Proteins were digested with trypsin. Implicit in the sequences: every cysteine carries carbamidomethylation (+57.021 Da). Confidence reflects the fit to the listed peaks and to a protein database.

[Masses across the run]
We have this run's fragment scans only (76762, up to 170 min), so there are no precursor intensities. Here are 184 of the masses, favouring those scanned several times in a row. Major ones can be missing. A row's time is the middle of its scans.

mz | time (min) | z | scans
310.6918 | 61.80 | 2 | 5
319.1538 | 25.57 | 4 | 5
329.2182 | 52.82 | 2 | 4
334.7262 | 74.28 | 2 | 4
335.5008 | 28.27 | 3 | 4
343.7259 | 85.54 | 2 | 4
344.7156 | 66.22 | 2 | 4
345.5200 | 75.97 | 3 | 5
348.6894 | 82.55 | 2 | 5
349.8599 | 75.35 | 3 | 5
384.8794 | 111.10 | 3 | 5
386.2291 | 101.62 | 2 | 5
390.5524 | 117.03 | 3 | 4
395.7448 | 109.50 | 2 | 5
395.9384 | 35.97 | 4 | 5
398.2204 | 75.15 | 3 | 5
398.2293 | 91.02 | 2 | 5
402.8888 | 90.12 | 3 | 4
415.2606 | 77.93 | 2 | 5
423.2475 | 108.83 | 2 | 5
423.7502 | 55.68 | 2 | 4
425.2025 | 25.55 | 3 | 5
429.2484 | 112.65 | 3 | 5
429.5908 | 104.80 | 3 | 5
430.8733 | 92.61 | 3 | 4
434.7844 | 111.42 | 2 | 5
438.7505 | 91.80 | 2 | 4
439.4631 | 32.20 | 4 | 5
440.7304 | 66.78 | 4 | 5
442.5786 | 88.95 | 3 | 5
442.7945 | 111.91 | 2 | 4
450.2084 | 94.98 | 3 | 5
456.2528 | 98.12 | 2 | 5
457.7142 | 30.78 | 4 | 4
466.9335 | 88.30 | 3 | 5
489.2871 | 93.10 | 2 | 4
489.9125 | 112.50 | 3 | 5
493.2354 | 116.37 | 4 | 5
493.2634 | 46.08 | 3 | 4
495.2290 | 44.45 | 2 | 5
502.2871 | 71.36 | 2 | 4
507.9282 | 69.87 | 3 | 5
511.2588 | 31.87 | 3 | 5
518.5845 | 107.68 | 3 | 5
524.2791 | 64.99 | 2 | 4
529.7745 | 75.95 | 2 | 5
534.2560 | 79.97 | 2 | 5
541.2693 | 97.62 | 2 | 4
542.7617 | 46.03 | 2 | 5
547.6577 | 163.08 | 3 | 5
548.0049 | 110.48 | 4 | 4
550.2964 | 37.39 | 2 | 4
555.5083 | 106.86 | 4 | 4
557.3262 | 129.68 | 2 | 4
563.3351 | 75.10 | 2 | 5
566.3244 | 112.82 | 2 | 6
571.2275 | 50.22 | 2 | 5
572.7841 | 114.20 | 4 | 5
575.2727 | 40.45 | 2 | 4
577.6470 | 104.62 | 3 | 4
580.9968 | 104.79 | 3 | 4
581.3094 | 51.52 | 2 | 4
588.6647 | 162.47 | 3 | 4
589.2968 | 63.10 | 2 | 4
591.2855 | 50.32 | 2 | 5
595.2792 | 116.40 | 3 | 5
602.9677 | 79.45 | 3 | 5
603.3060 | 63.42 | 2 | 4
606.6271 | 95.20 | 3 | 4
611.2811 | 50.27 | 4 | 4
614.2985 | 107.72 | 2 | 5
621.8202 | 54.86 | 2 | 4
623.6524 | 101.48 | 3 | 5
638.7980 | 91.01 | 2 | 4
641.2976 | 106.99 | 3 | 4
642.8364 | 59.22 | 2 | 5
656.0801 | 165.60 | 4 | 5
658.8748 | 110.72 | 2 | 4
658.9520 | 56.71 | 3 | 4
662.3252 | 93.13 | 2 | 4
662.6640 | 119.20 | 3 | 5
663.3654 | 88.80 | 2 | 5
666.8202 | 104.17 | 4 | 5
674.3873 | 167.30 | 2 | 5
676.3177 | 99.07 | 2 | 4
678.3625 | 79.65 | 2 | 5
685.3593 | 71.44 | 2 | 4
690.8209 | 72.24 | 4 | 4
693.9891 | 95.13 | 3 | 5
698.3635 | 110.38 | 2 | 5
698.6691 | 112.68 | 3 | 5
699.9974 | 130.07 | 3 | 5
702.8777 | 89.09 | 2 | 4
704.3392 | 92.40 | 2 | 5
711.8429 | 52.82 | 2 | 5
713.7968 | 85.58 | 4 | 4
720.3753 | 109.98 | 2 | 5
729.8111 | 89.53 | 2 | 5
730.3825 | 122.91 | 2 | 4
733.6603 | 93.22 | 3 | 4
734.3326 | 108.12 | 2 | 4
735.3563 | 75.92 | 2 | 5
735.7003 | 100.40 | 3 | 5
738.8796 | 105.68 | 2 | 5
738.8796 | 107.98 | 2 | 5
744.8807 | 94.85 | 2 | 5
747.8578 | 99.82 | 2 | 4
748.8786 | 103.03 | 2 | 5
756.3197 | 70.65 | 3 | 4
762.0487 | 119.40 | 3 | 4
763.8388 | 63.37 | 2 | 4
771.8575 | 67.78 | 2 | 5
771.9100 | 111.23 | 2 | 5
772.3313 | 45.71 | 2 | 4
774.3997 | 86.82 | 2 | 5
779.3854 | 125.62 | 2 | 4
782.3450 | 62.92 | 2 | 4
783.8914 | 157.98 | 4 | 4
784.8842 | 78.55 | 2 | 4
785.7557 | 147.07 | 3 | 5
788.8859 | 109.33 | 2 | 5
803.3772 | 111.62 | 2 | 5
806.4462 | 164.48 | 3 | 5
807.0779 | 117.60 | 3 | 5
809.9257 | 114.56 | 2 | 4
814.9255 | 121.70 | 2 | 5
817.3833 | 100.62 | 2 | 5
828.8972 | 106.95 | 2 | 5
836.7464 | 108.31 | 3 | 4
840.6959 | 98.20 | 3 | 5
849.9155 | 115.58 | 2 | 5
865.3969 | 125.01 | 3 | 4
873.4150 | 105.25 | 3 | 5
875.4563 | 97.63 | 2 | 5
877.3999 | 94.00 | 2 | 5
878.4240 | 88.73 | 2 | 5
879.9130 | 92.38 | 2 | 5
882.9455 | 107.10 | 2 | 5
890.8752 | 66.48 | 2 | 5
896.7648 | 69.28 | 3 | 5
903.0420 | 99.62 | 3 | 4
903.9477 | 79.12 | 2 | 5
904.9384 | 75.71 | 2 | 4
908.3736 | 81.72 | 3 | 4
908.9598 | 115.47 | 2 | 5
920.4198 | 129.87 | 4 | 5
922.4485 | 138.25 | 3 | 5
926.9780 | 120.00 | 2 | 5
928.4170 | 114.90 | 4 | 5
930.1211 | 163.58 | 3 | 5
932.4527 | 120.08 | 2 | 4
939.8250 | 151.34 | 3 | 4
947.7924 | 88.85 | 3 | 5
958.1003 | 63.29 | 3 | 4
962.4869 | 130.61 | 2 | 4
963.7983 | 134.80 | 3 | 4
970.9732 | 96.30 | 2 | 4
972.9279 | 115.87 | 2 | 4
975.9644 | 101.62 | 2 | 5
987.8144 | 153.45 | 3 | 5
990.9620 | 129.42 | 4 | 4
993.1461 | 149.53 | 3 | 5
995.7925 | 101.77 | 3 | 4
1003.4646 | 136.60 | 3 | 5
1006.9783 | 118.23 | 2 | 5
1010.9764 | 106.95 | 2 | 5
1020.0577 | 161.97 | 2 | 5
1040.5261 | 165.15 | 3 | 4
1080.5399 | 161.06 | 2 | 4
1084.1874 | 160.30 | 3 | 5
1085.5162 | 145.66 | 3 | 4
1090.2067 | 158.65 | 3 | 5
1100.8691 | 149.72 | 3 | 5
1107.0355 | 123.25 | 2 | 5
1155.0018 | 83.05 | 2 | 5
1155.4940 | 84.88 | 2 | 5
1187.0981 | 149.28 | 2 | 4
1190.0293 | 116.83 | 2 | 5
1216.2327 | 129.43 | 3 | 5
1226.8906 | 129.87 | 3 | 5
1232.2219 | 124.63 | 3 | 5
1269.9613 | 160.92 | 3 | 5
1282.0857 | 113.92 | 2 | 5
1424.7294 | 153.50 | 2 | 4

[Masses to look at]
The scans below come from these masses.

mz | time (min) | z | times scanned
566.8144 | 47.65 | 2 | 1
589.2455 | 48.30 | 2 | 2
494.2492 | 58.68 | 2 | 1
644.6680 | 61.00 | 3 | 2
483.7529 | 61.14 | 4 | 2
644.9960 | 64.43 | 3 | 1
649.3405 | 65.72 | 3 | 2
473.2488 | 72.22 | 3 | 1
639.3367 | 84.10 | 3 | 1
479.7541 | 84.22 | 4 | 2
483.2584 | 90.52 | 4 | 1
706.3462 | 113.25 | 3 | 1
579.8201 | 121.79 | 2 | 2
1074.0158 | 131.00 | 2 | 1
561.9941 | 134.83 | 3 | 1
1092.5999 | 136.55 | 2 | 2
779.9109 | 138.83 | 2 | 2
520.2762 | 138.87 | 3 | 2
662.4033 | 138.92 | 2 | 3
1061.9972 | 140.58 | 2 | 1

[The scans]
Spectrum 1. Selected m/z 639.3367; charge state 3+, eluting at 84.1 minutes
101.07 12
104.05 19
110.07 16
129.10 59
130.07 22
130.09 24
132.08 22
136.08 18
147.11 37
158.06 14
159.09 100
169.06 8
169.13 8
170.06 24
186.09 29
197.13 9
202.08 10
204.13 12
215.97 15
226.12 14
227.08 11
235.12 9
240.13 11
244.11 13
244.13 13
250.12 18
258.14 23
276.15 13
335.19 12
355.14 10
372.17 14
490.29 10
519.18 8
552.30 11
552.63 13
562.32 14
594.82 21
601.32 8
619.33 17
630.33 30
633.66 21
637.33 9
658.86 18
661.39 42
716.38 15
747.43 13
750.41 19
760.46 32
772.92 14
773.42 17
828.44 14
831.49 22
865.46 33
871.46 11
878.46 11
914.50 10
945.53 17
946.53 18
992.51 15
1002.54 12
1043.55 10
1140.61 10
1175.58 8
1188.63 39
Explained peaks:
147.11 y1
276.15 y2
490.29 y4
619.33 y5
747.43 y6
878.46 y7
992.51 y8
1188.63 y10
594.82 y10(2+)
658.86 y11(2+)
716.38 y12(2+)
772.92 y13(2+)
865.46 y15(2+)
244.11 b2
372.17 b3
129.10 y1-18
130.09 y1-17
258.14 y2-18
601.32 y5-18
828.44 y14-17(2+)
355.14 b3-17
633.66 parent-17(3+)
169.13 internal PV-28
186.09 internal GQ
197.13 internal PV
244.13 internal DK
101.07 Q immonium
104.05 M immonium
159.09 W immonium
773.42 y13(2+) M+1
Suggested sequence: WGQLDKPVNMKETIEK
Confidence: 99%

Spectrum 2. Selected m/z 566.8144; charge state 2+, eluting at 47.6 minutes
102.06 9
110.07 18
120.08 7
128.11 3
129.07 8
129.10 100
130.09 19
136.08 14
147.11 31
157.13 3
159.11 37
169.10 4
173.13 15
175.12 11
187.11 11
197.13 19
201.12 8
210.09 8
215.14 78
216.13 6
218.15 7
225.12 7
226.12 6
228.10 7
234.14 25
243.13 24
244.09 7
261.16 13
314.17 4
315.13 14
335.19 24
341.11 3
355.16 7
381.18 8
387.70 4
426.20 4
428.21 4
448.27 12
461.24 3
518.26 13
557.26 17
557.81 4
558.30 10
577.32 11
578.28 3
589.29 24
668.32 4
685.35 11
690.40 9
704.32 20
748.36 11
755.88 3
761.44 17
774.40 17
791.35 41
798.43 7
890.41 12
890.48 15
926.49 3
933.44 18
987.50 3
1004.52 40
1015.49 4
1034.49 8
Explained peaks:
147.11 y1
234.14 y2
335.19 y3
448.27 y4
577.32 y5
690.40 y6
761.44 y7
890.48 y8
1004.52 y9
685.35 b6
798.43 b7
129.10 y1-18
130.09 y1-17
216.13 y2-18
987.50 y9-17
226.12 b2-17
355.16 b3-17
426.20 b4-17
668.32 b6-17
557.81 parent-18(2+)
558.30 parent-17(2+)
314.17 internal EAL
315.13 internal NEA
428.21 internal NEAL
102.06 E immonium
Suggested sequence: KNEALEITSK
Confidence: 99%

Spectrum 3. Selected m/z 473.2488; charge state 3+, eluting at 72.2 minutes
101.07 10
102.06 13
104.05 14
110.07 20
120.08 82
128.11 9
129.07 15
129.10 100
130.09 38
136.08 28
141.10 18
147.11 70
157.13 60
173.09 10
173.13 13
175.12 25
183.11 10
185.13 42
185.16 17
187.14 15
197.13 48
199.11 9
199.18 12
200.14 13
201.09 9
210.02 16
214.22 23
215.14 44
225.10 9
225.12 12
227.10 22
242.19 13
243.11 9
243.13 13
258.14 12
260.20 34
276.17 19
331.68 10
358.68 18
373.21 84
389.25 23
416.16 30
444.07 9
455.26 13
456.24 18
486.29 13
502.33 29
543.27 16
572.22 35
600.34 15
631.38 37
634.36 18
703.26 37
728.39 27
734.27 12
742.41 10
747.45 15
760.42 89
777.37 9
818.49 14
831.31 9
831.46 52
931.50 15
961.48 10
Explained peaks:
147.11 y1
373.21 y3
486.29 y4
600.34 y5
728.39 y7
242.19 b2
543.27 b5
129.10 y1-18
130.09 y1-17
258.14 y2-18
141.10 b3-18(2+)
243.11 internal GAN
102.06 E immonium
120.08 F immonium
Suggested sequence: LKGES(+27.99)FGANLPEK
Confidence: 45%
Runners-up: (+27.99)-LKGESFGANLPEK (confidence 35%)
The fragments leave the site open.

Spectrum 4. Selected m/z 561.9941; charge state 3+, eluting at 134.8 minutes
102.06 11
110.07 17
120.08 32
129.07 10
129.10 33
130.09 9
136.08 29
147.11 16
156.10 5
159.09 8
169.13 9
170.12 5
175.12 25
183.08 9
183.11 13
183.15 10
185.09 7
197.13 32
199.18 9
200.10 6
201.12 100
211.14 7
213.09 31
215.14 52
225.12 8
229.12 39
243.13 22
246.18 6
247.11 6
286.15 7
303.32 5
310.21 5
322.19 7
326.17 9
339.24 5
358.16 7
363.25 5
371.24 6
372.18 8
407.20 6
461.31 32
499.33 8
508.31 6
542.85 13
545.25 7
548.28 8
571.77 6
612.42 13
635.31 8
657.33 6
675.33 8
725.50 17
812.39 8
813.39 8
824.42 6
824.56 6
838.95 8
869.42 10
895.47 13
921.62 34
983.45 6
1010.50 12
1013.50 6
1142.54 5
Explained peaks:
175.12 y1
371.24 y3
499.33 y4
612.42 y5
725.50 y6
363.25 y6(2+)
824.56 y7
921.62 y8
461.31 y8(2+)
542.85 y9(2+)
229.12 b2
358.16 b3
201.12 a2
310.21 internal PVI
339.24 internal IKP
372.18 internal ELE
102.06 E immonium
136.08 Y immonium
Suggested sequence: DIELEYPVIIKPVR
Confidence: 99%

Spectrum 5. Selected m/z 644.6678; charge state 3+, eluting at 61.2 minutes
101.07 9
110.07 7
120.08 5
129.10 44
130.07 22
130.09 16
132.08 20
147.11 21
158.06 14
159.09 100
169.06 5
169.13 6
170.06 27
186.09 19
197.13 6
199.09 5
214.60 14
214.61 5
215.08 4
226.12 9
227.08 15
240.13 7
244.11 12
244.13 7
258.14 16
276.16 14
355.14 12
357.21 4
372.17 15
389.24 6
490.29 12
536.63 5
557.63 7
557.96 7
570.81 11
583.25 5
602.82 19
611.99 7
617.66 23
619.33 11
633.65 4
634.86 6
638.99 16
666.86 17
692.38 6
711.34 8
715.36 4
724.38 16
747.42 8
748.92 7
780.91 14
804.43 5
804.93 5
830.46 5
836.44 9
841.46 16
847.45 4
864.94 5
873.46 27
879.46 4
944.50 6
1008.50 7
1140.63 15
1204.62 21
Relative to scan 1, this peptide measures about 15.99 Da heavier. The peaks in common include that scan's b2, b3, y1, y2, y4, y5 and y6. Moved by the same mass, divided by the ion's charge: scan 1's y8 to 1008.50, y10 to 1204.62, y10(2+) to 602.82, y11(2+) to 666.86, y12(2+) to 724.38.
Explained peaks:
147.11 y1
276.16 y2
389.24 y3
490.29 y4
619.33 y5
747.42 y6
1008.50 y8
1204.62 y10
602.82 y10(2+)
666.86 y11(2+)
724.38 y12(2+)
780.91 y13(2+)
873.46 y15(2+)
244.11 b2
372.17 b3
129.10 y1-18
130.09 y1-17
258.14 y2-18
830.46 y7-64
944.50 y8-64
1140.63 y10-64
570.81 y10-64(2+)
634.86 y11-64(2+)
692.38 y12-64(2+)
748.92 y13-64(2+)
836.44 y14-17(2+)
841.46 y15-64(2+)
864.94 y15-17(2+)
355.14 b3-17
583.25 b5-17
711.34 b6-17
638.99 parent-17(3+)
169.13 internal PV-28
186.09 internal GQ
197.13 internal PV
244.13 internal DK
357.21 internal LDK
101.07 Q immonium
159.09 W immonium
Suggested sequence: WGQLDKPVNM(+15.99)KETIEK
Confidence: 99%

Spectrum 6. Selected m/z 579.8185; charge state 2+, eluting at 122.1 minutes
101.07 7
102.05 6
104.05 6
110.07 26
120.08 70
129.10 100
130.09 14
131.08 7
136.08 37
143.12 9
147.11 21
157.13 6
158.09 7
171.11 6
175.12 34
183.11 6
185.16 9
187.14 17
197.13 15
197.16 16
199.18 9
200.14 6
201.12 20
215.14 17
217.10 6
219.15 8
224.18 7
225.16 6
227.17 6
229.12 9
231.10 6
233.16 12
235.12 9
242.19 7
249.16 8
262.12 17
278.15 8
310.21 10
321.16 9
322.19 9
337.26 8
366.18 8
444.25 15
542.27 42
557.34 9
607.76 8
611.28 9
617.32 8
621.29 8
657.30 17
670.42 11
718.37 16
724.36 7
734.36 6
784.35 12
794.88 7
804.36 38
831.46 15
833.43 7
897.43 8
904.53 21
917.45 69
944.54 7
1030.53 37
Explained peaks:
175.12 y1
542.27 y4
657.30 y5
804.36 y6
917.45 y7
1030.53 y8
242.19 b2
158.09 y1-17
321.16 y2-17
224.18 b2-18
225.16 b2-17
337.26 b3-18
120.08 F immonium
136.08 Y immonium
Suggested sequence: KLLFDGFYR
Confidence: 99%

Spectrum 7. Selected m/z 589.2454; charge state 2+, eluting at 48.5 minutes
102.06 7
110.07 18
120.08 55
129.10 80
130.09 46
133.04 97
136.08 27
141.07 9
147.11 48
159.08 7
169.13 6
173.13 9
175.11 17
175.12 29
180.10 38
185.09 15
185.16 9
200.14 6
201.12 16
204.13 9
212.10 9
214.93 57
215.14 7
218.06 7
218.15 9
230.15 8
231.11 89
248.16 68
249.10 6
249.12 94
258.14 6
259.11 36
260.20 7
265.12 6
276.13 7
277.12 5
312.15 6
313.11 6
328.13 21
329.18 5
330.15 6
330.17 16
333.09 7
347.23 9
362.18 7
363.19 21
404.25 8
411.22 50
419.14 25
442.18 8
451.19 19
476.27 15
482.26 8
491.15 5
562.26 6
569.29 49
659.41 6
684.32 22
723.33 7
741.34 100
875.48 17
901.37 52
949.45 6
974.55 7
Explained peaks:
147.11 y1
248.16 y2
411.22 y3
482.26 y4
569.29 y5
684.32 y6
741.34 y7
901.37 y8
451.19 y8(2+)
277.12 b2
129.10 y1-18
130.09 y1-17
230.15 y2-18
723.33 y7-18
442.18 y8-18(2+)
259.11 b2-18
419.14 b3-18
102.06 a1
249.12 a2
141.07 internal SA-18
159.08 internal SA
218.06 internal CG
265.12 internal YT
333.09 internal CGD
120.08 F immonium
133.04 C(cam) immonium
136.08 Y immonium
Suggested sequence: EFCGDSAYTK
Confidence: 99%

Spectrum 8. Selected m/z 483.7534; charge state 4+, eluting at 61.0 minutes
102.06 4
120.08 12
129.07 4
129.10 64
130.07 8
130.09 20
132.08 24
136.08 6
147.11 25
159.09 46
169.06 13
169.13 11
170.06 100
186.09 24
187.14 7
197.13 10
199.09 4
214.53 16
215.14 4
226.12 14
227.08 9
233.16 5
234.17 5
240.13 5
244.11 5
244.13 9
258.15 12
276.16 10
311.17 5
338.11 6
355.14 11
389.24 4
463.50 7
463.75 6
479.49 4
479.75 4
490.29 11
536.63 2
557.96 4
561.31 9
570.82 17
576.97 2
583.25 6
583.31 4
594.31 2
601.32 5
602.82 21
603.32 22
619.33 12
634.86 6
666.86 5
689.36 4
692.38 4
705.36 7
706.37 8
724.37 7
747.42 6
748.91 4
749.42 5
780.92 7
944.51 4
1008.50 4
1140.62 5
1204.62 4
The same neutral mass as scan 5, in a different charge state and at about the same time. Recurring here: that scan's y5, y6, y8, y10, y10(2+), y11(2+), y12(2+) and y13(2+).
Explained peaks:
147.11 y1
276.16 y2
389.24 y3
490.29 y4
619.33 y5
747.42 y6
1008.50 y8
1204.62 y10
602.82 y10(2+)
666.86 y11(2+)
724.37 y12(2+)
780.92 y13(2+)
244.11 b2
129.10 y1-18
130.09 y1-17
258.15 y2-18
601.32 y5-18
944.51 y8-64
1140.62 y10-64
570.82 y10-64(2+)
634.86 y11-64(2+)
692.38 y12-64(2+)
355.14 b3-17
583.25 b5-17
479.49 parent-17(4+)
311.17 internal PVN
102.06 E immonium
159.09 W immonium
479.75 parent-17(4+) M+1
603.32 y10(2+) M+1
Suggested sequence: WGQLDKPVNM(+15.99)KETIEK
Confidence: 99%

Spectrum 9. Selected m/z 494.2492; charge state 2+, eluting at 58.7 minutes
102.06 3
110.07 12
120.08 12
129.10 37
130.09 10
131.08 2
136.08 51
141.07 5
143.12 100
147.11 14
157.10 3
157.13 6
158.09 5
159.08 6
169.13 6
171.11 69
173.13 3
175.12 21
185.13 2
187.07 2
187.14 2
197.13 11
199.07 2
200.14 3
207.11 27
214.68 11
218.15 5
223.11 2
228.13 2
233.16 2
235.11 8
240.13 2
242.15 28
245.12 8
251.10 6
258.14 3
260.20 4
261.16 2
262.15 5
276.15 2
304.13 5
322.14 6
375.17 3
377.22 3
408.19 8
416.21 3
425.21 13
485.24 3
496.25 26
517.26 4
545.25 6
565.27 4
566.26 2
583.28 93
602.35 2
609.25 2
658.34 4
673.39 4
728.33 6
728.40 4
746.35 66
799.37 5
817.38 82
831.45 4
Explained peaks:
175.12 y1
262.15 y2
425.21 y3
496.25 y4
583.28 y5
746.35 y6
817.38 y7
171.11 b2
242.15 b3
158.09 y1-17
245.12 y2-17
408.19 y3-17
565.27 y5-18
566.26 y5-17
728.33 y6-18
799.37 y7-18
143.12 a2
485.24 parent-18(2+)
131.08 internal SA-28
141.07 internal SA-18
157.13 internal LA-28
159.08 internal SA
185.13 internal LA
207.11 internal AY-28
223.11 internal YS-28
235.11 internal AY
251.10 internal YS
304.13 internal AYS-18
322.14 internal AYS
136.08 Y immonium
Suggested sequence: GLAYSAYSR
Confidence: 99%

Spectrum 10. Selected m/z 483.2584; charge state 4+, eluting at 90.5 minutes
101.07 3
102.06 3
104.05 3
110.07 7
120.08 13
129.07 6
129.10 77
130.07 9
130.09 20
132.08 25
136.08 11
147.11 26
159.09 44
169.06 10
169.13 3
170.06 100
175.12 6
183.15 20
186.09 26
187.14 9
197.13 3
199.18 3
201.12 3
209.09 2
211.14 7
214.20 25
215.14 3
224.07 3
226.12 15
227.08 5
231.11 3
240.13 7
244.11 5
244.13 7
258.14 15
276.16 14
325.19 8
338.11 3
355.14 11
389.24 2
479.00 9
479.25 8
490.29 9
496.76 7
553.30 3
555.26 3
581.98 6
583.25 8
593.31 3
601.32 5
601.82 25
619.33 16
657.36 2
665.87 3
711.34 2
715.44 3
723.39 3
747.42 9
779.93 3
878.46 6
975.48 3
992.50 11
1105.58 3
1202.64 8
Explained peaks: none
Suggested sequence: unknown

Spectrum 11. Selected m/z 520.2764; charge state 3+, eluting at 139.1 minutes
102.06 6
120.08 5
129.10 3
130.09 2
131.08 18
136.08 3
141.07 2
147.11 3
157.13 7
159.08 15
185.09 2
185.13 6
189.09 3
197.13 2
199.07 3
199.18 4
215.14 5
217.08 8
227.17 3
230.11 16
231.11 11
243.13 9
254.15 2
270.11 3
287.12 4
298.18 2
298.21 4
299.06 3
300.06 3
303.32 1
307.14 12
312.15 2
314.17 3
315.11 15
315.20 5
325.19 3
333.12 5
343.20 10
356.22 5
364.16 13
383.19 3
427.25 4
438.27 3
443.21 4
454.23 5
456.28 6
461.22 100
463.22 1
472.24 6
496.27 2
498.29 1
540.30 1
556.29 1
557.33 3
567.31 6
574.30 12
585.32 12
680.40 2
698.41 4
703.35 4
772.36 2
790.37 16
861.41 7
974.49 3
Explained peaks: none
Suggested sequence: no confident match

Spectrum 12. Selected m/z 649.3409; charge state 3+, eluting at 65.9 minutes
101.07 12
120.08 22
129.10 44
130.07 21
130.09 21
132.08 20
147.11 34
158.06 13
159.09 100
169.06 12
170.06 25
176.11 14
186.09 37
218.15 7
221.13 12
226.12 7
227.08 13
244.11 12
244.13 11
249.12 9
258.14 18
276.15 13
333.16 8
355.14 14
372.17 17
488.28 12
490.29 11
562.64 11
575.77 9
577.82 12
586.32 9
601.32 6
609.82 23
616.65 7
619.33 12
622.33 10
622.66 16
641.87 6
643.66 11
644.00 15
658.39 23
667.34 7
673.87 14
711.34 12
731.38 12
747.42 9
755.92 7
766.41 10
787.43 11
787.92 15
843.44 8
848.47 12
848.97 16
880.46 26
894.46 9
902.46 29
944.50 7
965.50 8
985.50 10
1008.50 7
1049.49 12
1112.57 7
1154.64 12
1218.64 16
Explained peaks: none
Suggested sequence: none found

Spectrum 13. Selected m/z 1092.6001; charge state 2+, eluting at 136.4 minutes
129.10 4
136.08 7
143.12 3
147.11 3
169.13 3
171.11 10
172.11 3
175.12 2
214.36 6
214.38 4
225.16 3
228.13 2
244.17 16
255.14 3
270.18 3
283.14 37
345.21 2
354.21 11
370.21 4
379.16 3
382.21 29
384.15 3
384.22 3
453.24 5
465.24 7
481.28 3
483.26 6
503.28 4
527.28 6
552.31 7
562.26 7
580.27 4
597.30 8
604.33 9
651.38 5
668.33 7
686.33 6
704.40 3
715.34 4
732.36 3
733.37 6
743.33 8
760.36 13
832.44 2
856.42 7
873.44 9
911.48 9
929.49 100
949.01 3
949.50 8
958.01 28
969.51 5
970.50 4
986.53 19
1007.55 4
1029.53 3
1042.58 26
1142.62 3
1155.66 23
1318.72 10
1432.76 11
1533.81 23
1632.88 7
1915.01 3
Explained peaks: none
Suggested sequence: no peptide assigned

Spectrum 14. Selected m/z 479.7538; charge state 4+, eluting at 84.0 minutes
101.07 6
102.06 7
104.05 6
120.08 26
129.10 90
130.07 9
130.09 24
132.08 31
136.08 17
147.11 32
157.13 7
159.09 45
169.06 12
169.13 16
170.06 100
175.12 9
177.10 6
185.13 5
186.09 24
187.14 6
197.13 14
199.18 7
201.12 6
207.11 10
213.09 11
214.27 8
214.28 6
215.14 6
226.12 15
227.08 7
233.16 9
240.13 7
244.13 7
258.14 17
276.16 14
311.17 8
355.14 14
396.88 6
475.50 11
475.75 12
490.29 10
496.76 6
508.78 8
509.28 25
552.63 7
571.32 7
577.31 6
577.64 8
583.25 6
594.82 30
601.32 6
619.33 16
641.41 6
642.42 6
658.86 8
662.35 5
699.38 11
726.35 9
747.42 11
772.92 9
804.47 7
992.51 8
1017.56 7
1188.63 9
Same neutral mass as scan 1, at another charge and at about the same time. The peaks in common include scan 1's y4, y5, y6, y8, y10, y10(2+), y11(2+) and y13(2+).
Explained peaks:
147.11 y1
276.16 y2
490.29 y4
619.33 y5
747.42 y6
992.51 y8
496.76 y8(2+)
1188.63 y10
594.82 y10(2+)
396.88 y10(3+)
658.86 y11(2+)
772.92 y13(2+)
577.31 y15(3+)
129.10 y1-18
130.09 y1-17
258.14 y2-18
601.32 y5-18
355.14 b3-17
583.25 b5-17
475.50 parent-17(4+)
311.17 internal PVN
101.07 Q immonium
102.06 E immonium
104.05 M immonium
159.09 W immonium
475.75 parent-17(4+) M+1
577.64 y15(3+) M+1
Suggested sequence: WGQLDKPVNMKETIEK
Confidence: 99%

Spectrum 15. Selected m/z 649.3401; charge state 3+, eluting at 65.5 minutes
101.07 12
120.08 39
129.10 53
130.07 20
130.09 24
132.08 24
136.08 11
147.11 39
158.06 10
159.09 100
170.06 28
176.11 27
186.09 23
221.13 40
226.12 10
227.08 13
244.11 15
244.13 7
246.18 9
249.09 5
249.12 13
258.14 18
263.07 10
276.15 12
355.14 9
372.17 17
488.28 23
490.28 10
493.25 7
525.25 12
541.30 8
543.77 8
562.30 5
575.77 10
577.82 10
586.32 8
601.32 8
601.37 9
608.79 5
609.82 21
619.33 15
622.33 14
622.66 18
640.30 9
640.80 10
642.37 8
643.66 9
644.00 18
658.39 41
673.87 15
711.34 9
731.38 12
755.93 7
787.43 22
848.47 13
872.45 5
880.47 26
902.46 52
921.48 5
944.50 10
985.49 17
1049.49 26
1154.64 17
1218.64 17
Relative to scan 8, this peptide measures about 14.01 Da heavier. The peaks in common include scan 8's b2, y1, y2, y4 and y5. Shifted by that mass, divided by the ion's charge: that scan's y10 to 1218.64, y10(2+) to 609.82, y11(2+) to 673.87, y12(2+) to 731.38.
Explained peaks:
147.11 y1
276.15 y2
490.28 y4
619.33 y5
1218.64 y10
609.82 y10(2+)
673.87 y11(2+)
731.38 y12(2+)
880.47 y15(2+)
244.11 b2
372.17 b3
129.10 y1-18
130.09 y1-17
258.14 y2-18
601.32 y5-18
1154.64 y10-64
577.82 y10-64(2+)
848.47 y15-64(2+)
355.14 b3-17
711.34 b6-17
643.66 parent-17(3+)
101.07 Q immonium
159.09 W immonium
644.00 parent-17(3+) M+1
Suggested sequence: WGQLDKPVNM(+15.99)K(+14.02)ETIEK
Confidence: 75%

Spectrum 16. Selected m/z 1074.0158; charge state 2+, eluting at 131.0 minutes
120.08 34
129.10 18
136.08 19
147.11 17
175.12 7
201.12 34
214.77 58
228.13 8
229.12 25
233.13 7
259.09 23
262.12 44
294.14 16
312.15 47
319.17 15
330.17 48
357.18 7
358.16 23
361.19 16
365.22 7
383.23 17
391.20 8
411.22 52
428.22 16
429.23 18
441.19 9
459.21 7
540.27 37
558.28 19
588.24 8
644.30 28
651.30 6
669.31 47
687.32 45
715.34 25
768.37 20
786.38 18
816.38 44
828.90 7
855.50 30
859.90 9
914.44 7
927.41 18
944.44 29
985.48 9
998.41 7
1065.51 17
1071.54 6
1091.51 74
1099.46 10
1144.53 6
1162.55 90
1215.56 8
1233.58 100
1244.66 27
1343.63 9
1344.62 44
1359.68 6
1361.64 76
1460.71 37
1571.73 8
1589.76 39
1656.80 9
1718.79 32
Explained peaks: none
Suggested sequence: unassigned

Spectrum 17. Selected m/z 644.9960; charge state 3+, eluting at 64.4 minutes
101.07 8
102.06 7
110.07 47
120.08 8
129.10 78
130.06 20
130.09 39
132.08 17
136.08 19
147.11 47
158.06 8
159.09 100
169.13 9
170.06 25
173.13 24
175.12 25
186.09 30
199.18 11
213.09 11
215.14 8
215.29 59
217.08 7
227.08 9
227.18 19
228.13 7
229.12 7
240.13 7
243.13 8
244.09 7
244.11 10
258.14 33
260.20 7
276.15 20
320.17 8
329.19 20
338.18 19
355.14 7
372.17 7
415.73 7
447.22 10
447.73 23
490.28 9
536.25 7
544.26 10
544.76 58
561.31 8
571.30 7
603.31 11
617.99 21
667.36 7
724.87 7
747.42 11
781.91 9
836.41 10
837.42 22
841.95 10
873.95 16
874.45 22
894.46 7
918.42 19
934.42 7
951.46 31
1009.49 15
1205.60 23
Relative to scan 8, this peptide measures about 0.98 Da heavier. The peaks in common include scan 8's b2, y1, y2, y4 and y6. Shifted by that mass, divided by the ion's charge: that scan's y8 to 1009.49, y10 to 1205.60, y10(2+) to 603.31, y11(2+) to 667.36, y12(2+) to 724.87.
Explained peaks:
147.11 y1
276.15 y2
490.28 y4
747.42 y6
894.46 y7
447.73 y7(2+)
1009.49 y8
1205.60 y10
603.31 y10(2+)
667.36 y11(2+)
724.87 y12(2+)
873.95 y15(2+)
244.11 b2
372.17 b3
129.10 y1-18
130.09 y1-17
258.14 y2-18
415.73 y7-64(2+)
841.95 y15-64(2+)
355.14 b3-17
101.07 Q immonium
102.06 E immonium
159.09 W immonium
874.45 y15(2+) M+1
Suggested sequence: WGQLDKPVN(+0.98)M(+15.99)KETIEK
Confidence: 99%

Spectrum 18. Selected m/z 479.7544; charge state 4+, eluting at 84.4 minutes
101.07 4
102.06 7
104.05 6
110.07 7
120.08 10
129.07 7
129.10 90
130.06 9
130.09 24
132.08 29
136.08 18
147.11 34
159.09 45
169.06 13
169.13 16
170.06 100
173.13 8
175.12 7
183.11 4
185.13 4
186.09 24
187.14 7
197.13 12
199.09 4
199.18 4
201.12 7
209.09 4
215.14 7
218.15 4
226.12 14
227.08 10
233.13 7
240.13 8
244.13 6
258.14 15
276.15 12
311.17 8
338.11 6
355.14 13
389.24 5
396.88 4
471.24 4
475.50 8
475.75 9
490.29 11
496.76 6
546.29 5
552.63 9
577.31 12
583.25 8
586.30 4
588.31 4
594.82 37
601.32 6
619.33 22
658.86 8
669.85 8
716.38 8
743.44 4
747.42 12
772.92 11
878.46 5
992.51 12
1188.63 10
The same neutral mass as scan 1, in a different charge state and at about the same time. The peaks in common include scan 1's y6, y7, y8, y10, y10(2+), y11(2+), y12(2+) and y13(2+).
Explained peaks:
147.11 y1
276.15 y2
389.24 y3
490.29 y4
619.33 y5
747.42 y6
878.46 y7
992.51 y8
496.76 y8(2+)
546.29 y9(2+)
1188.63 y10
594.82 y10(2+)
396.88 y10(3+)
658.86 y11(2+)
716.38 y12(2+)
772.92 y13(2+)
577.31 y15(3+)
129.10 y1-18
130.09 y1-17
258.14 y2-18
601.32 y5-18
586.30 y10-17(2+)
355.14 b3-17
583.25 b5-17
475.50 parent-17(4+)
169.13 internal PV-28
186.09 internal GQ
187.14 internal TI-28
197.13 internal PV
215.14 internal TI
244.13 internal DK
311.17 internal PVN
101.07 Q immonium
102.06 E immonium
104.05 M immonium
159.09 W immonium
475.75 parent-17(4+) M+1
Suggested sequence: WGQLDKPVNMKETIEK
Confidence: 99%

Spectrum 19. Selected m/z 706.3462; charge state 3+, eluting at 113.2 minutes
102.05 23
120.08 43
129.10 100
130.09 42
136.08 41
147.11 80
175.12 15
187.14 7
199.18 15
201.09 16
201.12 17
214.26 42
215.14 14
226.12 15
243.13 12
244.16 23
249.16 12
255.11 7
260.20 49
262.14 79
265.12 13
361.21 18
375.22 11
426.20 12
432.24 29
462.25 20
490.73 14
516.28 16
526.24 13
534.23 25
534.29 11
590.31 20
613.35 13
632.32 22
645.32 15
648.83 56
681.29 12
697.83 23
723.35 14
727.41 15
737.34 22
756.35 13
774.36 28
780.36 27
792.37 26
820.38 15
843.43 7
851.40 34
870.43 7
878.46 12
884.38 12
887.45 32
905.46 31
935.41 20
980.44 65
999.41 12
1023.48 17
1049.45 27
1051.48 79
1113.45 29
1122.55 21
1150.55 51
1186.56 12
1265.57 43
Explained peaks:
147.11 y1
260.20 y2
375.22 y3
462.25 y4
590.31 y5
884.38 y7
999.41 y8
792.37 y13(2+)
534.29 b4
129.10 y1-18
130.09 y1-17
516.28 b4-18
102.05 a1
265.12 a2
136.08 Y immonium
Suggested sequence: EYKLKELVDDMM(+31.99)QSDLK
Confidence: 55%
Runners-up: EYKLKELVDDM(+31.99)MQSDLK (confidence 30%)
The fragments leave the site open.

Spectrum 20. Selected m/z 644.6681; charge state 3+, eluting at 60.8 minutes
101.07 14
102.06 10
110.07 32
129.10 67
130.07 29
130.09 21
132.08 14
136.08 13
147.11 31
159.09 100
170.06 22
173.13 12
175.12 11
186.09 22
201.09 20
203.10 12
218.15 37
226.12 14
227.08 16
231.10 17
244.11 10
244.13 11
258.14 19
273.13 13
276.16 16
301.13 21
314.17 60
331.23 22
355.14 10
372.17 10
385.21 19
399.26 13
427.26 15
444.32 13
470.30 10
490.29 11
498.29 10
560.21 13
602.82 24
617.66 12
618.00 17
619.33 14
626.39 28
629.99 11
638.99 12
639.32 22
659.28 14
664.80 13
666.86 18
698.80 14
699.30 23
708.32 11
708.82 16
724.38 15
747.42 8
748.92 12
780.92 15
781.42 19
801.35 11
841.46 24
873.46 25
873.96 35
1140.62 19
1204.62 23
The same precursor as scan 5 and at about the same time. The peaks in common include scan 5's y5, y6, y10, y10(2+), y11(2+), y12(2+), y13(2+) and y15(2+).
Explained peaks:
147.11 y1
276.16 y2
490.29 y4
619.33 y5
747.42 y6
1204.62 y10
602.82 y10(2+)
666.86 y11(2+)
724.38 y12(2+)
780.92 y13(2+)
873.46 y15(2+)
244.11 b2
372.17 b3
129.10 y1-18
130.09 y1-17
258.14 y2-18
748.92 y13-64(2+)
841.46 y15-64(2+)
355.14 b3-17
638.99 parent-17(3+)
101.07 Q immonium
102.06 E immonium
159.09 W immonium
781.42 y13(2+) M+1
873.96 y15(2+) M+1
Suggested sequence: WGQLDKPVNM(+15.99)KETIEK
Confidence: 99%

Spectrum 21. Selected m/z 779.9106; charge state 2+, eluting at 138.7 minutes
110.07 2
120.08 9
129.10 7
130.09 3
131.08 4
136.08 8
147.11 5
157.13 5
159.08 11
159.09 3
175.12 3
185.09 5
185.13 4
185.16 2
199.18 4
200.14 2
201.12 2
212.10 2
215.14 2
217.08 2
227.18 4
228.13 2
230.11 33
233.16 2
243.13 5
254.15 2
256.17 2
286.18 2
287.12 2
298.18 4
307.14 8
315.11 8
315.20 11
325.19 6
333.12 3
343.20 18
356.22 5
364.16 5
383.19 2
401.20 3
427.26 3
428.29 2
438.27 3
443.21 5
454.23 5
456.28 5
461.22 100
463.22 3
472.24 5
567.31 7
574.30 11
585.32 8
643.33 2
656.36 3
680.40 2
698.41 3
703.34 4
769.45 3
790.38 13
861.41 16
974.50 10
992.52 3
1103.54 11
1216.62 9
Explained peaks: none
Suggested sequence: no reliable match

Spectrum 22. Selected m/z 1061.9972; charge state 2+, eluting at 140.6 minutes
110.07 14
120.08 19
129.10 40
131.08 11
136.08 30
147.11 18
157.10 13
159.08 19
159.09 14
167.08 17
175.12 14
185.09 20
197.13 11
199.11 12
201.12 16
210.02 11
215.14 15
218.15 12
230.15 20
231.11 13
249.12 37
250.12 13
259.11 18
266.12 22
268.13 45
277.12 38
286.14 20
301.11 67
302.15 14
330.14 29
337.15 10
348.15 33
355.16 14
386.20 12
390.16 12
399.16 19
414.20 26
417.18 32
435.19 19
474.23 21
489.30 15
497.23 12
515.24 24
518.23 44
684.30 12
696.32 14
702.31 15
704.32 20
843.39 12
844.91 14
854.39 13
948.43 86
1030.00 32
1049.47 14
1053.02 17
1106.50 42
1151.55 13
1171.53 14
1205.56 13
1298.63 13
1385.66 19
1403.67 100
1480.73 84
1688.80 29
Explained peaks:
518.23 y4
704.32 y5
948.43 y7
1049.47 y8
1106.50 y9
1205.56 y10
1403.67 y12
1688.80 y15
844.91 y15(2+)
277.12 b2
348.15 b3
435.19 b4
1385.66 y12-18
259.11 b2-18
330.14 b3-18
417.18 b4-18
702.31 b7-18
249.12 a2
129.10 internal VG-28
131.08 internal AS-28
157.10 internal VG
159.08 internal AS
167.08 internal SP-18
185.09 internal SP
199.11 internal TP
201.12 internal TV
266.12 internal HQ
268.13 internal PST-18
286.14 internal PST
696.32 internal PFWHQ
843.39 internal PFWHQF
110.07 H immonium
120.08 F immonium
159.09 W immonium
Suggested sequence: EFASPSTPTVGTPFWHQFS
Confidence: 99%

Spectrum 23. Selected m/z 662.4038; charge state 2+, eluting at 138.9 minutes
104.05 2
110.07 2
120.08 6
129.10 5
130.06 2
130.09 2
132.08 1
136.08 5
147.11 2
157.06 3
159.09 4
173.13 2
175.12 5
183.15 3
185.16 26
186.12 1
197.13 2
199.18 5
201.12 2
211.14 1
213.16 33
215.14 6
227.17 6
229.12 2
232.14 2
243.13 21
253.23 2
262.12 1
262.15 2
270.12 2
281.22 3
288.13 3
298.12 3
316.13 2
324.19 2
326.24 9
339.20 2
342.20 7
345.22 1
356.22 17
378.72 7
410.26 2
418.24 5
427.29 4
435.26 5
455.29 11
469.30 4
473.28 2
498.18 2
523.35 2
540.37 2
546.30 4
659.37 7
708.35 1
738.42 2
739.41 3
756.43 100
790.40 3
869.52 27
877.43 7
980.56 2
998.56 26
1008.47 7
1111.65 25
Explained peaks:
175.12 y1
262.15 y2
418.24 y4
546.30 y5
756.43 y7
378.72 y7(2+)
869.52 y8
435.26 y8(2+)
998.56 y9
1111.65 y10
213.16 b2
326.24 b3
455.29 b4
738.42 y7-18
739.41 y7-17
980.56 y9-18
185.16 a2
427.29 a4
183.15 internal LP-28
199.18 internal LL-28
211.14 internal LP
215.14 internal LE-28
227.17 internal LL
243.13 internal LE
339.20 internal PLQ
356.22 internal LLE
469.30 internal LLEL
Suggested sequence: VLLELPLQGVSR
Confidence: 99%

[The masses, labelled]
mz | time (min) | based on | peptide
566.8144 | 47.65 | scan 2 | KNEALEITSK
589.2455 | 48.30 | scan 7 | EFCGDSAYTK
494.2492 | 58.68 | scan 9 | GLAYSAYSR
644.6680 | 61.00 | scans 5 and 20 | WGQLDKPVNM(+15.99)KETIEK
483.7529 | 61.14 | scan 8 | WGQLDKPVNM(+15.99)KETIEK
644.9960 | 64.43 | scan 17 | WGQLDKPVN(+0.98)M(+15.99)KETIEK
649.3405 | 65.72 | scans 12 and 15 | WGQLDKPVNM(+15.99)K(+14.02)ETIEK (uncertain)
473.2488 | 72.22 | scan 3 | LKGES(+27.99)FGANLPEK (only a guess)
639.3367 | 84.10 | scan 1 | WGQLDKPVNMKETIEK
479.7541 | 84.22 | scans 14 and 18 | WGQLDKPVNMKETIEK
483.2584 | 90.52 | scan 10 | no label
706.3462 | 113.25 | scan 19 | EYKLKELVDDMM(+31.99)QSDLK (site uncertain)
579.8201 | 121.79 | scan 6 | KLLFDGFYR
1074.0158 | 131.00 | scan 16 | no label
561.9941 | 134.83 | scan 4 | DIELEYPVIIKPVR
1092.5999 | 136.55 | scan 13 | no label
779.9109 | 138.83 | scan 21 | no label
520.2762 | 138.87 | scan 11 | no label
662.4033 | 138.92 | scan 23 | VLLELPLQGVSR
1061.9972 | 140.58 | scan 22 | EFASPSTPTVGTPFWHQFS